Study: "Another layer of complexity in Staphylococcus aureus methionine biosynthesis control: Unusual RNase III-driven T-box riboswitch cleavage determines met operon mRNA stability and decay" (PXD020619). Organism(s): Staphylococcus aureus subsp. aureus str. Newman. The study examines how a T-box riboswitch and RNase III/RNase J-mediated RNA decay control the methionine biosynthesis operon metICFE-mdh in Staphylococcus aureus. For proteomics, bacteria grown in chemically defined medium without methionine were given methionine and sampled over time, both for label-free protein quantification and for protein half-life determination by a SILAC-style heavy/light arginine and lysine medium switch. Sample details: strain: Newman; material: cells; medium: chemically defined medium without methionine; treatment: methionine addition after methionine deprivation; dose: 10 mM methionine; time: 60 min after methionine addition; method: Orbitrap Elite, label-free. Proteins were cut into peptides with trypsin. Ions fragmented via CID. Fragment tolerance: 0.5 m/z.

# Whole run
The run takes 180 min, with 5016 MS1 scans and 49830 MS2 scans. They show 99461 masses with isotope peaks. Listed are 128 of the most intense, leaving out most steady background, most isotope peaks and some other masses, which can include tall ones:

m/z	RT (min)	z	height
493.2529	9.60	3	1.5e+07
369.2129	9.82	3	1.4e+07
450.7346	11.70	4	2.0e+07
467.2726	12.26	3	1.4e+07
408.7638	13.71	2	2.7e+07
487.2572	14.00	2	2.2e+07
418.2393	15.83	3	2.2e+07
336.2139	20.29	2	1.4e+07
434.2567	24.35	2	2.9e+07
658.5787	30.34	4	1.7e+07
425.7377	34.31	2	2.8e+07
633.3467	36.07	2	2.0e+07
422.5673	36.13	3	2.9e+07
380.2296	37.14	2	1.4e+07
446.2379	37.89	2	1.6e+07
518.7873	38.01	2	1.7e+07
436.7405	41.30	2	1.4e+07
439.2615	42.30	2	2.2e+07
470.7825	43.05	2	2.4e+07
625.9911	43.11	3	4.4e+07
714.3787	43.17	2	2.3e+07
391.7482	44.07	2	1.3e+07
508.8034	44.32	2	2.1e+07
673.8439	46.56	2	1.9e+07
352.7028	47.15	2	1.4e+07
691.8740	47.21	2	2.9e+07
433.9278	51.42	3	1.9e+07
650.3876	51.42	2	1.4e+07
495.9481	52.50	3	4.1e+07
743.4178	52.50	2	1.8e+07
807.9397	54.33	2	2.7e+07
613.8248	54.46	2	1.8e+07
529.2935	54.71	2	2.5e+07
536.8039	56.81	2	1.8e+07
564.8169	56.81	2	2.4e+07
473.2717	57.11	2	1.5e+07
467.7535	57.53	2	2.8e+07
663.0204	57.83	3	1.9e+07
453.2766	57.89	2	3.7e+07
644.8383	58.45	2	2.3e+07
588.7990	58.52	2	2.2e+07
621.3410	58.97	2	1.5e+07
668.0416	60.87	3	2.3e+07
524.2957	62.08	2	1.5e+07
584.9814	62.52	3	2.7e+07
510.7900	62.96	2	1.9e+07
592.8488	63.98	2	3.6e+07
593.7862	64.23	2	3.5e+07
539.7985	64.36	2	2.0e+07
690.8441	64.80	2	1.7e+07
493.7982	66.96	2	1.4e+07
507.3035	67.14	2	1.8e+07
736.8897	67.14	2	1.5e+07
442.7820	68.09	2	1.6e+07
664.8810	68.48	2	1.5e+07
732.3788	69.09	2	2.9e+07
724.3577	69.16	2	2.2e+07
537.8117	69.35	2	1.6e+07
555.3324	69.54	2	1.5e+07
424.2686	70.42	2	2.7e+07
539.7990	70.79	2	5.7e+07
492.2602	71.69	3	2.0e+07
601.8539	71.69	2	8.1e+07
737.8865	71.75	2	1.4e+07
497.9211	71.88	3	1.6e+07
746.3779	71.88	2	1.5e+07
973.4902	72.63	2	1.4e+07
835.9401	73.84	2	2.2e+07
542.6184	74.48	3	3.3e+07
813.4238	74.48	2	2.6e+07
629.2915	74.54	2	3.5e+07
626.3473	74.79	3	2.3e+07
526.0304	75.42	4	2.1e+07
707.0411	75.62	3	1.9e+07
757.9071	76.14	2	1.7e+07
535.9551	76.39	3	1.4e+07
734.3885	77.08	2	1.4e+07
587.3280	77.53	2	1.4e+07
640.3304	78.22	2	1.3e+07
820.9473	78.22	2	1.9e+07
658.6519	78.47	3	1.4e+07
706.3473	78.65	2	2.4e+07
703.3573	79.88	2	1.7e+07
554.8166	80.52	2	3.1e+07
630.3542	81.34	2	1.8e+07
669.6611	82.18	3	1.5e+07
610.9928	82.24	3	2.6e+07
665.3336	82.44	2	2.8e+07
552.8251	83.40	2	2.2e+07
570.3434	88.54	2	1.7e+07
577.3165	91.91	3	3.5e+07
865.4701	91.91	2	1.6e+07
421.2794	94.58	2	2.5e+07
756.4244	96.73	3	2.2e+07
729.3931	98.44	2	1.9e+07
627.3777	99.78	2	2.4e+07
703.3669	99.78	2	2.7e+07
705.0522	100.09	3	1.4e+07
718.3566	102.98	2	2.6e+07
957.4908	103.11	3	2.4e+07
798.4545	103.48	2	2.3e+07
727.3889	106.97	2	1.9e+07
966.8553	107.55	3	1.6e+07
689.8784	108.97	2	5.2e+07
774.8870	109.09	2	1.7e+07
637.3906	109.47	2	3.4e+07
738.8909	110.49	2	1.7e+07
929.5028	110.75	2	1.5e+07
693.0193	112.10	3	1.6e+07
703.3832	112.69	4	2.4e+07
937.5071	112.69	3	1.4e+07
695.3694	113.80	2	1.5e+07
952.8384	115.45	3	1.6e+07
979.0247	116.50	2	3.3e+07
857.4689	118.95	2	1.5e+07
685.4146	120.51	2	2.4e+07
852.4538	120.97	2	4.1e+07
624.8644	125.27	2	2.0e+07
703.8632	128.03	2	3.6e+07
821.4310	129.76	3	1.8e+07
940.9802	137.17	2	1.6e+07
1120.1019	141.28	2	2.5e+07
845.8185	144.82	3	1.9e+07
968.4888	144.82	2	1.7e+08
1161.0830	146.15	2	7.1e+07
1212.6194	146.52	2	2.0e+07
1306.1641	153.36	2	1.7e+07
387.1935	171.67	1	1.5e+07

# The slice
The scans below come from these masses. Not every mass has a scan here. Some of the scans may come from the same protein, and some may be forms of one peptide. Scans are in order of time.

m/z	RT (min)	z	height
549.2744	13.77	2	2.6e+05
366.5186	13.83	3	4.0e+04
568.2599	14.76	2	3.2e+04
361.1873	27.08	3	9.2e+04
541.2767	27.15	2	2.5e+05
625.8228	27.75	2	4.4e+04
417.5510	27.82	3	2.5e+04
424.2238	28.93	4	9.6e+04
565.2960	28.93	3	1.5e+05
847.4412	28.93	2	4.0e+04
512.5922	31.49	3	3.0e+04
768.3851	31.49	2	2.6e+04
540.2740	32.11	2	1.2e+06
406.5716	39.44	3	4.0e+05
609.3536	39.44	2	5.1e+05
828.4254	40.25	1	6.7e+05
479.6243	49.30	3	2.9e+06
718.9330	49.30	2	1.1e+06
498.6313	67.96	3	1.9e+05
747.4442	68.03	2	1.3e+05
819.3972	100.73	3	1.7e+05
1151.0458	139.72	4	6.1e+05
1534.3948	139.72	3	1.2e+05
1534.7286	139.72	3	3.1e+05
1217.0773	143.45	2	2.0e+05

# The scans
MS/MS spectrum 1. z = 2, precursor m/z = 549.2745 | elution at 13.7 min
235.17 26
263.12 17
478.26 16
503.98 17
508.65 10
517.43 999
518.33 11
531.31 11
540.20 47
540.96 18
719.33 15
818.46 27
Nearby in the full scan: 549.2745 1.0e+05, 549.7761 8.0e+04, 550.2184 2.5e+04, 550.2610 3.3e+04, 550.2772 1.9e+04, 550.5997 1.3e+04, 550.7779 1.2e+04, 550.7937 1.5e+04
Possible identities:
  YVVEEM[Oxidation]RR, strong, 90%
Fragment matches:
235.17  a2
478.26  y3
540.20  precursor-H2O 2+
818.46  y6-NH3

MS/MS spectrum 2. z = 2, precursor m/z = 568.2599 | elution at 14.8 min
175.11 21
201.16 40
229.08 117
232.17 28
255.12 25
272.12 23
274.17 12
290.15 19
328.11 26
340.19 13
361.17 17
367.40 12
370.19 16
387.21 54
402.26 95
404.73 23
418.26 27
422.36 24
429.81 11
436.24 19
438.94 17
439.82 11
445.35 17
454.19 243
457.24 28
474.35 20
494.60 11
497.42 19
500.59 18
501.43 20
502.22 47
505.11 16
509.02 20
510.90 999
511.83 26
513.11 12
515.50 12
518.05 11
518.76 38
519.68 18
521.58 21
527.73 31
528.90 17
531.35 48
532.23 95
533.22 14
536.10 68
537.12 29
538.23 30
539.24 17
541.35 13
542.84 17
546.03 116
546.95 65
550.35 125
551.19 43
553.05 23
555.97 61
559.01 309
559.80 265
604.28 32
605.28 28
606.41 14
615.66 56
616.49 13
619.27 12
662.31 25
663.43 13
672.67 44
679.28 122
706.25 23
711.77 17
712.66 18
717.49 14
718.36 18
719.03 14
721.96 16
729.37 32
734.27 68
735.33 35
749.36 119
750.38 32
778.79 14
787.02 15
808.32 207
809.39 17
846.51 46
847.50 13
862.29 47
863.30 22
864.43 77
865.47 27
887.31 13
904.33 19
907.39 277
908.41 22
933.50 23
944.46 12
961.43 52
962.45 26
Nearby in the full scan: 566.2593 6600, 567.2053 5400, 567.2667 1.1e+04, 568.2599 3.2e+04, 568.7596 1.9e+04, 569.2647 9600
Possible identities:
  VEVEM[Oxidation]NGEGR, strong, 90%
  DRDSMEQVR, very weak, 5%
Fragment matches, taking the likeliest candidate:
175.11  y1
201.16  a2
229.08  b2
232.17  y2
328.11  b3
418.26  y4
454.19  y8 2+
457.24  b4
518.76  y9 2+
532.23  y5
533.22  y5 isotope
559.01  precursor-H2O 2+
604.28  b5
662.31  y6-NH3
663.43  y6-NH3 isotope
679.28  y6
808.32  y7
809.39  y7 isotope
907.39  y8
908.41  y8 isotope
961.43  b9
962.45  b9 isotope

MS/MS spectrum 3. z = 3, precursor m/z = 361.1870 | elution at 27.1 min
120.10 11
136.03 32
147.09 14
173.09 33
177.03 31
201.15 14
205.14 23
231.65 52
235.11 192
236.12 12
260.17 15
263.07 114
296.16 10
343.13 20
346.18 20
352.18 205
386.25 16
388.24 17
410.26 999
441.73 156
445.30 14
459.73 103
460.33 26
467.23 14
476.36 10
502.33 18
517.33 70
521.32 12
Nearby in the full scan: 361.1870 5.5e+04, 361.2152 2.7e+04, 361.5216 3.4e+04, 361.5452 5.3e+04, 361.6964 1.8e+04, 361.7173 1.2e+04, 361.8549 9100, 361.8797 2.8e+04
Possible identities:
  YVVEEMRR, very strong, 98%
Fragment matches:
231.65  y3 2+
235.11  a2
263.07  b2
410.26  y6 2+
459.73  y7 2+

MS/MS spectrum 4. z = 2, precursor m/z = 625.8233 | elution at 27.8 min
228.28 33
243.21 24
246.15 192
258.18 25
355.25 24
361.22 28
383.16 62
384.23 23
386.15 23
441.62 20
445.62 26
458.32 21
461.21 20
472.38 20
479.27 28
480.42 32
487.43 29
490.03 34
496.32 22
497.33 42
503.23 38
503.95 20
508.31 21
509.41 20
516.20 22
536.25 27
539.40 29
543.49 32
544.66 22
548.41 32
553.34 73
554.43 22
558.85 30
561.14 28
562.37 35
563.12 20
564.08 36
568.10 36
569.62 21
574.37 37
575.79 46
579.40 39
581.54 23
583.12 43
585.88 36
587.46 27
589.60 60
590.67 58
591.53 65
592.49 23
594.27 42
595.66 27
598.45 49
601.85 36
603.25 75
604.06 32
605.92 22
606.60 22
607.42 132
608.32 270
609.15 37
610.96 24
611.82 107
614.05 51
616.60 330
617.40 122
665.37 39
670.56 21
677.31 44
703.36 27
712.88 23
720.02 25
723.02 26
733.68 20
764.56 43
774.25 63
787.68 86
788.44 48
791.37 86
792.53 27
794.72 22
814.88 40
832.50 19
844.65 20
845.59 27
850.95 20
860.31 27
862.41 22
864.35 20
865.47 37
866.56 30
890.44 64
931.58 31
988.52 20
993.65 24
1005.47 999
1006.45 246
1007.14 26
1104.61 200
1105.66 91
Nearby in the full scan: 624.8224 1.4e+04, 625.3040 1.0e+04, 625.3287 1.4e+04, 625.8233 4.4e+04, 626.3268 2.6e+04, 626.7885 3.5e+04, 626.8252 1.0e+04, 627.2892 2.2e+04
Possible identities:
  YRVEENVDVK, very strong, 99%
Fragment matches:
246.15  y2
361.22  y3
574.37  y5
616.60  precursor-H2O 2+
677.31  b5
703.36  y6
791.37  b6
792.53  b6 isotope
832.50  y7
890.44  b7
988.52  b8-NH3
1005.47  b8
1006.45  b8 isotope
1104.61  b9
1105.66  b9 isotope

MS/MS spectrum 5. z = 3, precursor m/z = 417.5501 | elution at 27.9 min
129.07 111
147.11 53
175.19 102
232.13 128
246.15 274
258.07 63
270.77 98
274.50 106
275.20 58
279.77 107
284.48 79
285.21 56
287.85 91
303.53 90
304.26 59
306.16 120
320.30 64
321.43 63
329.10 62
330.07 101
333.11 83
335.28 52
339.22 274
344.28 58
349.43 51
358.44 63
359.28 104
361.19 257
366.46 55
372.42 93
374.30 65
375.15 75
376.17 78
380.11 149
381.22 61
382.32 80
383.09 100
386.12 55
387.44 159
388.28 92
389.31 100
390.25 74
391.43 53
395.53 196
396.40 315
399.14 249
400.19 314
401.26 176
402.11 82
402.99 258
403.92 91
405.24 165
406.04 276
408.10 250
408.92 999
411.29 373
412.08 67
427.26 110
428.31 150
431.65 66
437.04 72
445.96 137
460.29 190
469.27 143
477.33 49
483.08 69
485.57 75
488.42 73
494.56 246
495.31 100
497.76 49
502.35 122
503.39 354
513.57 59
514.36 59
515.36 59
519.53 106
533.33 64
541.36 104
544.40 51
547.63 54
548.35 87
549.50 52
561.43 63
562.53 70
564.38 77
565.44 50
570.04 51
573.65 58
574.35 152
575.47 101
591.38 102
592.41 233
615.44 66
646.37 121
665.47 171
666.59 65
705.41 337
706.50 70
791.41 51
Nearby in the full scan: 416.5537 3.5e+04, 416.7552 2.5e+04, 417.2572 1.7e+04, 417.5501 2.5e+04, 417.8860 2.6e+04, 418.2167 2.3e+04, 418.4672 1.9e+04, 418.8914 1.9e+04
Same neutral mass as scan 4, in a different charge state and at about the same time. Shared peaks include scan 4's b6, y2, y3 and y5.
Possible identities:
  YRVEENVDVK, very strong, 99%
Fragment matches:
129.07  y1-H2O
147.11  y1
246.15  y2
287.85  y5 2+
320.30  b2
339.22  b5 2+
361.19  y3
396.40  b6 2+
445.96  b7 2+
460.29  y4
503.39  b8 2+
548.35  b4
574.35  y5
791.41  b6

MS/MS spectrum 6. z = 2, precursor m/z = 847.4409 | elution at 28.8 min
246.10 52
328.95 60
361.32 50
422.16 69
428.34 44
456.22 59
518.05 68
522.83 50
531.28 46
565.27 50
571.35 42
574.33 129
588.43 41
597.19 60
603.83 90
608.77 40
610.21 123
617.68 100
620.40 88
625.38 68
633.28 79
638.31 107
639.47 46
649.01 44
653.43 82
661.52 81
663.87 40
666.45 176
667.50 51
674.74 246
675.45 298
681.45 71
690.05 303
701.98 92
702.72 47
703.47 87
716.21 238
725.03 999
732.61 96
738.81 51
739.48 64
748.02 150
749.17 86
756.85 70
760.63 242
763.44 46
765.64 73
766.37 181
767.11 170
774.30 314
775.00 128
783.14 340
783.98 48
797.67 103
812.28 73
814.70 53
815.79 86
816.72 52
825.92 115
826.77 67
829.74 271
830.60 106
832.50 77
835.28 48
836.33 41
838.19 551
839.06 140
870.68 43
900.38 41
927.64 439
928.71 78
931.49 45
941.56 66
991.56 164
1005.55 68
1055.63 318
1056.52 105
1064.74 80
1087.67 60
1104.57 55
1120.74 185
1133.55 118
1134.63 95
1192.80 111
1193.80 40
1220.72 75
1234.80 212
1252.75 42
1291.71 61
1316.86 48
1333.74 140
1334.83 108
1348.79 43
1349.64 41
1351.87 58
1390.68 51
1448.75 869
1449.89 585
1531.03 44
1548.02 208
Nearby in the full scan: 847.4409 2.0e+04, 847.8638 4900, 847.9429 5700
Relative to scan 4, this peptide measures about 443.24 Da heavier. Recurring here: scan 4's y2, y3, y5, y6 and y7. Shifted by that mass: that scan's b5 to 1120.74 (b9 here), b6 to 1234.80 (b10 here), b7 to 1333.74 (b11 here), b8 to 1448.75 (b12 here), b9 to 1548.02 (b13 here).
Possible identities:
  VTDKYRVEENVDVK, very strong, 99%
Fragment matches:
246.10  y2
361.32  y3
574.33  y5
690.05  y11 2+
703.47  y6
725.03  b12 2+
763.44  b6
774.30  b13 2+
832.50  y7
838.19  precursor-H2O 2+
931.49  y8
991.56  b8
1087.67  y9
1120.74  b9
1234.80  b10
1333.74  b11
1334.83  b11 isotope
1448.75  b12
1449.89  b12 isotope
1548.02  b13

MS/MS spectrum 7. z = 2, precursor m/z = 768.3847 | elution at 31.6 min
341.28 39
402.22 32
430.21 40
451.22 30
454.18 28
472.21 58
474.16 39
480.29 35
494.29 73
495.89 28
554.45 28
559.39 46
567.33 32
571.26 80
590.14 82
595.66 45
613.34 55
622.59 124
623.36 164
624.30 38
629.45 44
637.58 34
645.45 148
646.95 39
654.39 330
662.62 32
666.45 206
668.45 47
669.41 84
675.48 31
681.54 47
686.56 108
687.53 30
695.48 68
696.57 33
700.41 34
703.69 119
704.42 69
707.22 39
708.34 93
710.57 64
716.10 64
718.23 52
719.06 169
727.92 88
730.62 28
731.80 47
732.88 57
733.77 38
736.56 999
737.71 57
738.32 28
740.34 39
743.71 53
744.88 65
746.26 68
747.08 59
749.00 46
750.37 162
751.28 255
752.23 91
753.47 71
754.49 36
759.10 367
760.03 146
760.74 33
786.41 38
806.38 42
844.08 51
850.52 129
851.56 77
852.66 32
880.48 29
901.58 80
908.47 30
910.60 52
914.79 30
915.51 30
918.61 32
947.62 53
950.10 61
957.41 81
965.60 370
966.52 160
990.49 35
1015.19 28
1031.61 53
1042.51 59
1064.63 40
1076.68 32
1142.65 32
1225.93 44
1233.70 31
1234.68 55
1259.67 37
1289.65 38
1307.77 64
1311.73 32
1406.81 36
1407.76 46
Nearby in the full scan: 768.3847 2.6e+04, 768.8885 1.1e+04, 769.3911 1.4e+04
Possible identities:
  VEENVDVKEVM[Oxidation]TK, very strong, 99%
Fragment matches:
454.18  b4-H2O
472.21  b4
494.29  y4
571.26  b5
590.14  y10 2+
623.36  y5
624.30  y5 isotope
654.39  y11 2+
669.41  b6-NH3
686.56  b6 or b12-H2O 2+
719.06  y12 2+
751.28  y6
752.23  y6 isotope
759.10  precursor-H2O 2+
850.52  y7
851.56  y7 isotope
947.62  y8-H2O
965.60  y8
966.52  y8 isotope
1042.51  b9
1064.63  y9
1289.65  y11-H2O
1307.77  y11

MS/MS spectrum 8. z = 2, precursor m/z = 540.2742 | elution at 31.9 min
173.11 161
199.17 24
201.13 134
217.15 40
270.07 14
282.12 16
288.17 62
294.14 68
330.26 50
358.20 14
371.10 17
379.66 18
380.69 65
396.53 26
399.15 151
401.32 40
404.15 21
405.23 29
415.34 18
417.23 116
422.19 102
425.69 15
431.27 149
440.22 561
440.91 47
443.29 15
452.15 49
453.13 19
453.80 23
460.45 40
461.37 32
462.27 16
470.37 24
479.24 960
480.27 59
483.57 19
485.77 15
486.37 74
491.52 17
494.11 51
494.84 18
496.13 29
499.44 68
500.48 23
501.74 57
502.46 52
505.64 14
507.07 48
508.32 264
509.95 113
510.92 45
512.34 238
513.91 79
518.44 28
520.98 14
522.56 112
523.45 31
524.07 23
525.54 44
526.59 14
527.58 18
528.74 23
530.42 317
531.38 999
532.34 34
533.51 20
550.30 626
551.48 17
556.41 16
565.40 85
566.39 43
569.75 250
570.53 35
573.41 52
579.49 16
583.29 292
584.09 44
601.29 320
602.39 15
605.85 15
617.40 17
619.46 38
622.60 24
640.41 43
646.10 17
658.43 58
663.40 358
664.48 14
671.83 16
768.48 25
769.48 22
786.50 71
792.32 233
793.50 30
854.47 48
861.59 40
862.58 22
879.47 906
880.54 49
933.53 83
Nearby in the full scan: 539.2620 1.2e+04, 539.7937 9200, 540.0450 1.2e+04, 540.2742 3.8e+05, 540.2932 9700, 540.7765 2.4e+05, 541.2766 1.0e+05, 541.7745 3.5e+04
Possible identities:
  SLSELAGQM[Oxidation]K, very strong, 99%
Fragment matches:
173.11  a2
201.13  b2
288.17  b3
294.14  y2
399.15  b4-H2O
405.23  y3-NH3
417.23  b4
422.19  y3
431.27  y8-H2O 2+
440.22  y8 2+
479.24  y4
480.27  y4 isotope
512.34  b5-H2O
530.42  b5
531.38  precursor-H2O 2+
550.30  y5
551.48  y5 isotope
583.29  b6-H2O
584.09  b6-H2O isotope
601.29  b6
602.39  b6 isotope
640.41  b7-H2O
658.43  b7
663.40  y6
664.48  y6 isotope
768.48  b8-H2O
786.50  b8
792.32  y7
793.50  y7 isotope
879.47  y8
880.54  y8 isotope
933.53  b9

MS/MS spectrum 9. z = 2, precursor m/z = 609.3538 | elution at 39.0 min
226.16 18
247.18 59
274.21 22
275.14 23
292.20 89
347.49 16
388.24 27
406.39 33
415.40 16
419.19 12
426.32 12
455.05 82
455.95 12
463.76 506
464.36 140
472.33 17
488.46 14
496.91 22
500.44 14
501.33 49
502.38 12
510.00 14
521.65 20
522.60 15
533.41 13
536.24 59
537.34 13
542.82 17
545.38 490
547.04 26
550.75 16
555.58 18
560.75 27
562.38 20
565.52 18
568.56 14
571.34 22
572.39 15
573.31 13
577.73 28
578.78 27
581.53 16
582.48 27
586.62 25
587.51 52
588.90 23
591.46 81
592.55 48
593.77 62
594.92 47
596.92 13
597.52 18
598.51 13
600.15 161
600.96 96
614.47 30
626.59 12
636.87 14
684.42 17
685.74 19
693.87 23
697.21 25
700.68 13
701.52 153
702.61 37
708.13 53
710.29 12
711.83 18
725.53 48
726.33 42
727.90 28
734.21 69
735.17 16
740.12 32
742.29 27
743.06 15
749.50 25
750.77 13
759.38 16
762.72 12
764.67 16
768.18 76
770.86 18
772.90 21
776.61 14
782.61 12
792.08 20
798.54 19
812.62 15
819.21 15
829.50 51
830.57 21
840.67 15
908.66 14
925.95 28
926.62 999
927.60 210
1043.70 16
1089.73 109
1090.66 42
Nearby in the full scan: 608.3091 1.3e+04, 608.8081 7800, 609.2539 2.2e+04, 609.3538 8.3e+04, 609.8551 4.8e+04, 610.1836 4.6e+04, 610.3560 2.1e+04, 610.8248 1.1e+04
Possible identities:
  KYPQSLINVR, very strong, 99%
Fragment matches:
275.14  b2-NH3
292.20  b2
388.24  y3
455.05  y8-H2O 2+
463.76  y8 2+
501.33  y4
502.38  y4 isotope
545.38  y9 2+
600.15  precursor-H2O 2+
614.47  y5
701.52  y6
702.61  y6 isotope
829.50  y7
830.57  b7
926.62  y8
927.60  y8 isotope
1089.73  y9
1090.66  y9 isotope

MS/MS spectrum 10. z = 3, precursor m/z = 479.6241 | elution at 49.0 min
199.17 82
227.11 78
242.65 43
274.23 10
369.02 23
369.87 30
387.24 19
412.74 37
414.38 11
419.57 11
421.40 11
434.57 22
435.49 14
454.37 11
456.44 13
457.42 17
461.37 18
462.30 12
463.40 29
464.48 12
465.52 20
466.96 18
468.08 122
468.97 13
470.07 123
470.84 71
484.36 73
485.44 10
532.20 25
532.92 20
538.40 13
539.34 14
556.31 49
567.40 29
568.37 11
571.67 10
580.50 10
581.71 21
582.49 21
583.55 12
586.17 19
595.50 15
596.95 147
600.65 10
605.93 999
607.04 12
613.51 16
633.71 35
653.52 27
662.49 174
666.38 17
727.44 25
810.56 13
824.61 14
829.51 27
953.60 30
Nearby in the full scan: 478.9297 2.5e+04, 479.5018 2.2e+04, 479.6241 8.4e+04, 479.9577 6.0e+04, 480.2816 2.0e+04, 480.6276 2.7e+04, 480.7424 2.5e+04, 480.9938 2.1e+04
Possible identities:
  ILVRPSGTEPLVR, very strong, 99%
Fragment matches:
199.17  a2
227.11  b2
242.65  y4 2+
412.74  b8 2+
484.36  y4
485.44  y4 isotope
556.31  y10 2+
596.95  y11-H2O 2+
605.93  y11 2+
653.52  y12-H2O 2+
662.49  y12 2+
953.60  b9

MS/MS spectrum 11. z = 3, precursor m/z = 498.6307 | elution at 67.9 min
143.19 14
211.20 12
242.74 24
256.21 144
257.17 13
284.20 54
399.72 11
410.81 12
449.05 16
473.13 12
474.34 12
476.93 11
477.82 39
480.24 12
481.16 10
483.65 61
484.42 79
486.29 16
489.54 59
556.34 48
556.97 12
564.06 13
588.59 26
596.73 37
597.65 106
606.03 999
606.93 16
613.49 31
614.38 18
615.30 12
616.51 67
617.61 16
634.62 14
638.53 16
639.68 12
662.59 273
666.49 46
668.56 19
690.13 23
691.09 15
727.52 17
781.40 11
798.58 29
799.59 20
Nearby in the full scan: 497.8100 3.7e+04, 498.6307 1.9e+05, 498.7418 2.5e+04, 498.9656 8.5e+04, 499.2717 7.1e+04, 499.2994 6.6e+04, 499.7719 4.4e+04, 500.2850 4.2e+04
Compared with scan 10, this peptide measures about 57.02 Da heavier. Recurring here: that scan's y4, y4 2+, y10 2+, y11 2+ and y12 2+. Shifted by that mass: that scan's b2 to 284.20.
Possible identities:
  [Carbamidomethyl]-ILVRPSGTEPLVR, moderate, 65%
  another sequence or form, very weak, 35%
Fragment matches:
242.74  y4 2+
256.21  a2 or y2-H2O
284.20  b2
484.42  y4
556.34  y10 2+
606.03  y11 2+
613.49  y5
662.59  y12 2+

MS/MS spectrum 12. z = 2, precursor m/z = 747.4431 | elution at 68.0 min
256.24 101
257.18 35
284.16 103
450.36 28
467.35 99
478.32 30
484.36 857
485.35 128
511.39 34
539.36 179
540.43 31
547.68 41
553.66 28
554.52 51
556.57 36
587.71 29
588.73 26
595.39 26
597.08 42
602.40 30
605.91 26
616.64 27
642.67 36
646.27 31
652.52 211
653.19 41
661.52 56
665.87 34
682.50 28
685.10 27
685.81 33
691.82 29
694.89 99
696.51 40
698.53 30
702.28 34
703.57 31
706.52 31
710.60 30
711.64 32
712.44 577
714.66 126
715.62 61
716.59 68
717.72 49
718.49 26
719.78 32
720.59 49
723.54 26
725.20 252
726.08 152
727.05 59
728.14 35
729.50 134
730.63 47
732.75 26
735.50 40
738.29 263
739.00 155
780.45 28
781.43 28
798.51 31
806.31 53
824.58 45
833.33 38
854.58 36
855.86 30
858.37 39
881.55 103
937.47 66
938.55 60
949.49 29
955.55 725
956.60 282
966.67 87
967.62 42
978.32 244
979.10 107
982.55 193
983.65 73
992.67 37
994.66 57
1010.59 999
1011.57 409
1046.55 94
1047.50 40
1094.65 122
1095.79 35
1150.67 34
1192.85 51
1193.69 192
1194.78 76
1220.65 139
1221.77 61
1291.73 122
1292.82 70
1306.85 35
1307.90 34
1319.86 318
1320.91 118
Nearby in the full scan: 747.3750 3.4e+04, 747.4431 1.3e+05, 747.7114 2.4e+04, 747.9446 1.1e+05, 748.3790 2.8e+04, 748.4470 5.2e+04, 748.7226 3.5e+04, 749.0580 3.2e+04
Compared with scan 10, this peptide measures about 57.02 Da heavier. Recurring here: that scan's y4 and y11 2+. Moved by the same mass: that scan's b2 to 284.16, b9 to 1010.59.
Possible identities:
  [Carbamidomethyl]-ILVRPSGTEPLVR, moderate, 65%
  another sequence or form, very weak, 35%
Fragment matches:
256.24  a2 or y2-H2O
284.16  b2
467.35  y4-NH3
478.32  y9 2+
484.36  y4
485.35  y4 isotope
511.39  a4
539.36  b4
540.43  b4 isotope
595.39  y5-H2O
605.91  y11 2+
696.51  y6-H2O
706.52  b6-NH3
723.54  b6
738.29  precursor-H2O 2+
780.45  b7
881.55  b8
937.47  y9-H2O
955.55  y9
956.60  y9 isotope
982.55  a9
992.67  b9-H2O
1010.59  b9
1011.57  b9 isotope
1094.65  y10-NH3
1095.79  y10-NH3 isotope
1193.69  y11-NH3
1194.78  y11-NH3 isotope
1220.65  b11
1221.77  b11 isotope
1306.85  y12-NH3
1307.90  y12-NH3 isotope
1319.86  b12
1320.91  b12 isotope

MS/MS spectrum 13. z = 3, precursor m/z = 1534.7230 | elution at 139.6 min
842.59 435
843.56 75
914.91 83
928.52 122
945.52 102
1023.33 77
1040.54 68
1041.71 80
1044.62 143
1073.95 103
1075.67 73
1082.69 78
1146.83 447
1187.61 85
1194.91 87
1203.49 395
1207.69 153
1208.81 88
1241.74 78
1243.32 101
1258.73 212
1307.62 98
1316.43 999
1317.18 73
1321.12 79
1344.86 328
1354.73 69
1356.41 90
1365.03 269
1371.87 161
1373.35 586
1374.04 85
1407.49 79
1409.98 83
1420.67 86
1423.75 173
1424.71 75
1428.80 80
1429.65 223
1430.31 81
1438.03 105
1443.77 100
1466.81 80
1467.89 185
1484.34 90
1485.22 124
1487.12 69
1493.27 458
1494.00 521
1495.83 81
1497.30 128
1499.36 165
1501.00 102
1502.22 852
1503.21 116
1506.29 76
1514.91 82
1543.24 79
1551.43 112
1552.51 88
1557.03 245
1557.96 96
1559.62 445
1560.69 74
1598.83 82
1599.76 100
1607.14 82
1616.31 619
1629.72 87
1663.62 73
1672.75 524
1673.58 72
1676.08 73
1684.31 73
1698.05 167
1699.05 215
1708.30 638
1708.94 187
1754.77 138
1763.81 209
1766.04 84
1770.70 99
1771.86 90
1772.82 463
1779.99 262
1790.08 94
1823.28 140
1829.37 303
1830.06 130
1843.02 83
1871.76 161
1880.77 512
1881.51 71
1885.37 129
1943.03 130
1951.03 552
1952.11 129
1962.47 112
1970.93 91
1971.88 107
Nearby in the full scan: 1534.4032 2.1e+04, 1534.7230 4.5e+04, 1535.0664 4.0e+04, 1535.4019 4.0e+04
Possible identities:
  LSDEQENEIEALLDQENPELPRPVGN[Deamidated]DIVHYSDYFEGAQK, weak, 50%
  LSDEQENEIEALLDQEN[Deamidated]PELPRPVGNDIVHYSDYFEGAQK, very weak, 20%
  LSDEQENEIEALLDQ[Deamidated]ENPELPRPVGNDIVHYSDYFEGAQK, very weak, 20%
Fragment matches, taking the likeliest candidate:
842.59  y7
843.56  y7 isotope
928.52  b8-NH3
945.52  b8
1041.71  b9-NH3
1044.62  y9
1187.61  b10
1207.69  y10
1208.81  y10 isotope
1241.74  b11-NH3
1258.73  b11
1344.86  y11
1354.73  b12-NH3
1371.87  b12
1374.04  y24 2+
1443.77  y12
1467.89  b13-NH3
1502.22  y26 2+
1557.03  y13
1557.96  y13 isotope
1559.62  y27 2+
1599.76  b14
1616.31  y28 2+
1672.75  y29 2+
1708.30  y30 2+
1772.82  y31 2+
1779.99  b31 2+
1829.37  y32 2+
1880.77  b33 2+
1943.03  y17
1951.03  y34 2+
1962.47  b34 2+
1970.93  b17
1971.88  b17 isotope

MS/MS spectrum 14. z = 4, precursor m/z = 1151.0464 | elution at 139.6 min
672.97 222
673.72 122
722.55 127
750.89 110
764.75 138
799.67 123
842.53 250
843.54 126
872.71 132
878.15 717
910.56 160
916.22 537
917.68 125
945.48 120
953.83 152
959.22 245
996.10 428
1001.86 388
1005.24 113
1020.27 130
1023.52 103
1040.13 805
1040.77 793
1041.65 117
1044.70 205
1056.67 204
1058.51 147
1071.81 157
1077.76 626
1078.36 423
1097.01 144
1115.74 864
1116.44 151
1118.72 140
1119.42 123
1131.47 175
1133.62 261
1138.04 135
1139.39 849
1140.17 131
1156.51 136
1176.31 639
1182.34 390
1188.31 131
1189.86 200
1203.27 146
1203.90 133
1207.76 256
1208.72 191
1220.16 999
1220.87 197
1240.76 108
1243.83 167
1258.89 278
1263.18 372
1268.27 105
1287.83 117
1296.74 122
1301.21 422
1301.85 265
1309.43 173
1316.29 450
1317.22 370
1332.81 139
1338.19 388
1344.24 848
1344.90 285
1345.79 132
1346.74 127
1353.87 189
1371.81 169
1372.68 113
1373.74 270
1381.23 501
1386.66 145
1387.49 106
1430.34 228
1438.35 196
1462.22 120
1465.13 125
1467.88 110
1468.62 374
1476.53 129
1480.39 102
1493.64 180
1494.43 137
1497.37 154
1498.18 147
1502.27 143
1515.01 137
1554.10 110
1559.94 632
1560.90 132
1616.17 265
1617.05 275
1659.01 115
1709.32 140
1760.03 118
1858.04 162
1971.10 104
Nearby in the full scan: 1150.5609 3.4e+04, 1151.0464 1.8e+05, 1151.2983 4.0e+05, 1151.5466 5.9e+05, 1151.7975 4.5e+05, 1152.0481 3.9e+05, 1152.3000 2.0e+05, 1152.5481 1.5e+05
Possible identities:
  LSDEQENEIEALLDQENPELPRPVGNDIVHYSDYFEGAQK, very strong, 99%
Fragment matches:
842.53  y7
843.54  y7 isotope
878.15  y23 3+
916.22  y24 3+
945.48  b8
1001.86  y26 3+
1020.27  y18 2+
1040.13  y27 3+
1044.70  y9
1058.51  b9
1077.76  y28 3+
1139.39  y30 3+
1182.34  y31 3+
1203.27  y21 2+
1207.76  y10
1208.72  y10 isotope
1240.76  b11-H2O
1258.89  b11 or y22-H2O 2+
1316.29  y23 2+
1344.90  y11
1345.79  y11 isotope
1353.87  b12-H2O
1371.81  b12
1372.68  b12 isotope
1467.88  b13-NH3 or y38 3+
1616.17  y28 2+
1971.10  b17

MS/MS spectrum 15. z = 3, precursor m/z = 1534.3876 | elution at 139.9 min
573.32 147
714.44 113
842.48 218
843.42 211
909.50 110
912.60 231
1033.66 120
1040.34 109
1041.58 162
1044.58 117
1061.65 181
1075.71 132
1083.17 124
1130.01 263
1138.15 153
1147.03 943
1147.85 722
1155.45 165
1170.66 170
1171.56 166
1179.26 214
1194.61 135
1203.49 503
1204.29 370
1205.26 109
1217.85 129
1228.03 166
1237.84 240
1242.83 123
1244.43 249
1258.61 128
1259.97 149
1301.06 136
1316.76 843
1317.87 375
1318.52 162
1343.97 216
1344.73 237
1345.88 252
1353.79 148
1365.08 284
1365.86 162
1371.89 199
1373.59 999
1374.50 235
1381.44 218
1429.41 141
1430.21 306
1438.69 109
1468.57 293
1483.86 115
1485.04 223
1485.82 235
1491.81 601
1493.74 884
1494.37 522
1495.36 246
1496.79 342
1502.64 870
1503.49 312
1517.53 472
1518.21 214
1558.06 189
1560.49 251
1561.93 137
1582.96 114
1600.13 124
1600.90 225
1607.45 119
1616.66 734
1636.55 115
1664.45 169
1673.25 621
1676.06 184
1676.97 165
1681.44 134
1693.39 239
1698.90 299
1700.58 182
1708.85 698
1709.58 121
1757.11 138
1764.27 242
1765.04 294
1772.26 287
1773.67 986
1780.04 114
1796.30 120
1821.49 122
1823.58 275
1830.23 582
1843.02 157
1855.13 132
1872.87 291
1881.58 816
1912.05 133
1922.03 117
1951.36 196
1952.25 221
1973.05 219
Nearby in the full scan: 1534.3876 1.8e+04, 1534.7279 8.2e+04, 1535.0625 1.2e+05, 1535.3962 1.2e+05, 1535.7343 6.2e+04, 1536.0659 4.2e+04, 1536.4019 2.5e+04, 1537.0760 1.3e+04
The same neutral mass as scan 14, at another charge and at about the same time. The peaks in common include that scan's y7, y9, y11 and y21 2+.
Possible identities:
  LSDEQENEIEALLDQENPELPRPVGNDIVHYSDYFEGAQK, strong, 90%
Fragment matches:
573.32  b5
842.48  y7
1044.58  y9
1147.03  y20 2+
1155.45  b20 2+
1203.49  y21 2+
1258.61  b11
1344.73  y11
1345.88  y11 isotope
1373.59  y24 2+
1496.79  y39 3+
1772.26  y31 2+
1843.02  y16

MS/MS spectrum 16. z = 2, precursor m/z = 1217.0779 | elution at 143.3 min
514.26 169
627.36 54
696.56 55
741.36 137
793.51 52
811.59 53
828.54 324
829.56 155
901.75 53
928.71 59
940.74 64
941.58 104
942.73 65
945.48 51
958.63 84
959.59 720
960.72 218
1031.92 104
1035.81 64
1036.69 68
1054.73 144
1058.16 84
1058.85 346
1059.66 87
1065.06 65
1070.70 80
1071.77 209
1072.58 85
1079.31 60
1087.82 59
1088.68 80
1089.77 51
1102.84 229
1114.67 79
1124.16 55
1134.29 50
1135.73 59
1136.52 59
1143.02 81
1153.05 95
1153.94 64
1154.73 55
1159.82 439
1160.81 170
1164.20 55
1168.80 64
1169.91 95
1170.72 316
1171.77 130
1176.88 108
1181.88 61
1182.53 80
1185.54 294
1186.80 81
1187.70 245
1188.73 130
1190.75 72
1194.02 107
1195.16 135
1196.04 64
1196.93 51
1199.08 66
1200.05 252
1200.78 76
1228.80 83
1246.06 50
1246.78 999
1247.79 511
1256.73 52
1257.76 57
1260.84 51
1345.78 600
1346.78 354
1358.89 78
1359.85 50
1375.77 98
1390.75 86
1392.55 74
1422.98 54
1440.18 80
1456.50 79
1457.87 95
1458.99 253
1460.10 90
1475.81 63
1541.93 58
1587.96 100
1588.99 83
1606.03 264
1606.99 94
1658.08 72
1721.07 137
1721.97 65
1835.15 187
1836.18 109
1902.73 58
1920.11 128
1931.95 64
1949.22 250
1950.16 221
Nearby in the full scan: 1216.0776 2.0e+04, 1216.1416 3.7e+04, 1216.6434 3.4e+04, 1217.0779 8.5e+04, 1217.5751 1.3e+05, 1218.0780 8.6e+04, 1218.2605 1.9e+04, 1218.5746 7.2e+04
Possible identities:
  NQELNNDM[Oxidation]IVSTVMSNLGFYK, very strong, 99%
Fragment matches:
514.26  y4
627.36  y5
696.56  b6-NH3
741.36  y6
828.54  y7 or b7
941.58  y8-H2O
958.63  b8-NH3
959.59  y8
960.72  y8 isotope
1031.92  y18 2+
1058.85  y9
1059.66  y9 isotope
1070.70  b9-H2O
1071.77  b9-NH3
1072.58  b9-NH3 isotope
1088.68  b9
1089.77  b9 isotope
1159.82  y10
1160.81  y10 isotope
1170.72  b10-NH3
1171.77  b10-NH3 isotope
1187.70  b10
1188.73  b10 isotope
1228.80  y11-H2O
1246.78  y11
1247.79  y11 isotope
1256.73  b11-H2O
1257.76  b11-NH3
1345.78  y12
1346.78  y12 isotope
1358.89  b12-NH3
1359.85  b12-NH3 isotope
1375.77  b12
1457.87  b13-NH3
1458.99  y13
1460.10  y13 isotope
1587.96  b14-H2O or y14-H2O
1606.03  y14 or b14
1721.07  y15
1721.97  y15 isotope
1835.15  y16
1836.18  y16 isotope
1920.11  b17
1949.22  y17
1950.16  y17 isotope

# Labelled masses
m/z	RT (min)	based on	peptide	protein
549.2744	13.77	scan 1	YVVEEM[Oxidation]RR	glmM
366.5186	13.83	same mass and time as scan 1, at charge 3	YVVEEM[Oxidation]RR	glmM
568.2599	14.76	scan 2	VEVEM[Oxidation]NGEGR	glmM
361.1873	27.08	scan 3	YVVEEMRR	glmM
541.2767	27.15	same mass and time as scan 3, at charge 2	YVVEEMRR	glmM
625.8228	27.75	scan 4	YRVEENVDVK	glmM
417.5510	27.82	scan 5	YRVEENVDVK	glmM
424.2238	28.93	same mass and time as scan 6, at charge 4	VTDKYRVEENVDVK	glmM
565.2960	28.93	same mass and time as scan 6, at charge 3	VTDKYRVEENVDVK	glmM
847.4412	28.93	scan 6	VTDKYRVEENVDVK	glmM
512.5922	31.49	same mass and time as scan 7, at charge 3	VEENVDVKEVM[Oxidation]TK	glmM
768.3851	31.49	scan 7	VEENVDVKEVM[Oxidation]TK	glmM
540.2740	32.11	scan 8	SLSELAGQM[Oxidation]K	glmM
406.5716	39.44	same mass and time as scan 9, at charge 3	KYPQSLINVR	glmM
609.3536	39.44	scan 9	KYPQSLINVR	glmM
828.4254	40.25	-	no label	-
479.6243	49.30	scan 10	ILVRPSGTEPLVR	glmM
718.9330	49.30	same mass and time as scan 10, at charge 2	ILVRPSGTEPLVR	glmM
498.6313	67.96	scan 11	[Carbamidomethyl]-ILVRPSGTEPLVR (uncertain)	glmM, if the peptide is right
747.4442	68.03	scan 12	[Carbamidomethyl]-ILVRPSGTEPLVR (uncertain)	glmM, if the peptide is right
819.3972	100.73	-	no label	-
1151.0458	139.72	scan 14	LSDEQENEIEALLDQENPELPRPVGNDIVHYSDYFEGAQK	glmM
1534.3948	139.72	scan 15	LSDEQENEIEALLDQENPELPRPVGNDIVHYSDYFEGAQK	glmM
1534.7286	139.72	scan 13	LSDEQENEIEALLDQENPELPRPVGN[Deamidated]DIVHYSDYFEGAQK (site uncertain)	glmM
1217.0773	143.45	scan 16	NQELNNDM[Oxidation]IVSTVMSNLGFYK	glmM

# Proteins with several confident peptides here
- Scans 1, 2, 3, 4, 5, 6, 7, 8, 9, 10, 13, 14, 15 and 16: 10 peptides of Phosphoglucosamine mutase (glmM, A6QJ02). These scans cover residues 121-160, 274-294, 312-319 and 360-421 of its 451 residues. Scans 11 and 12 may belong here too.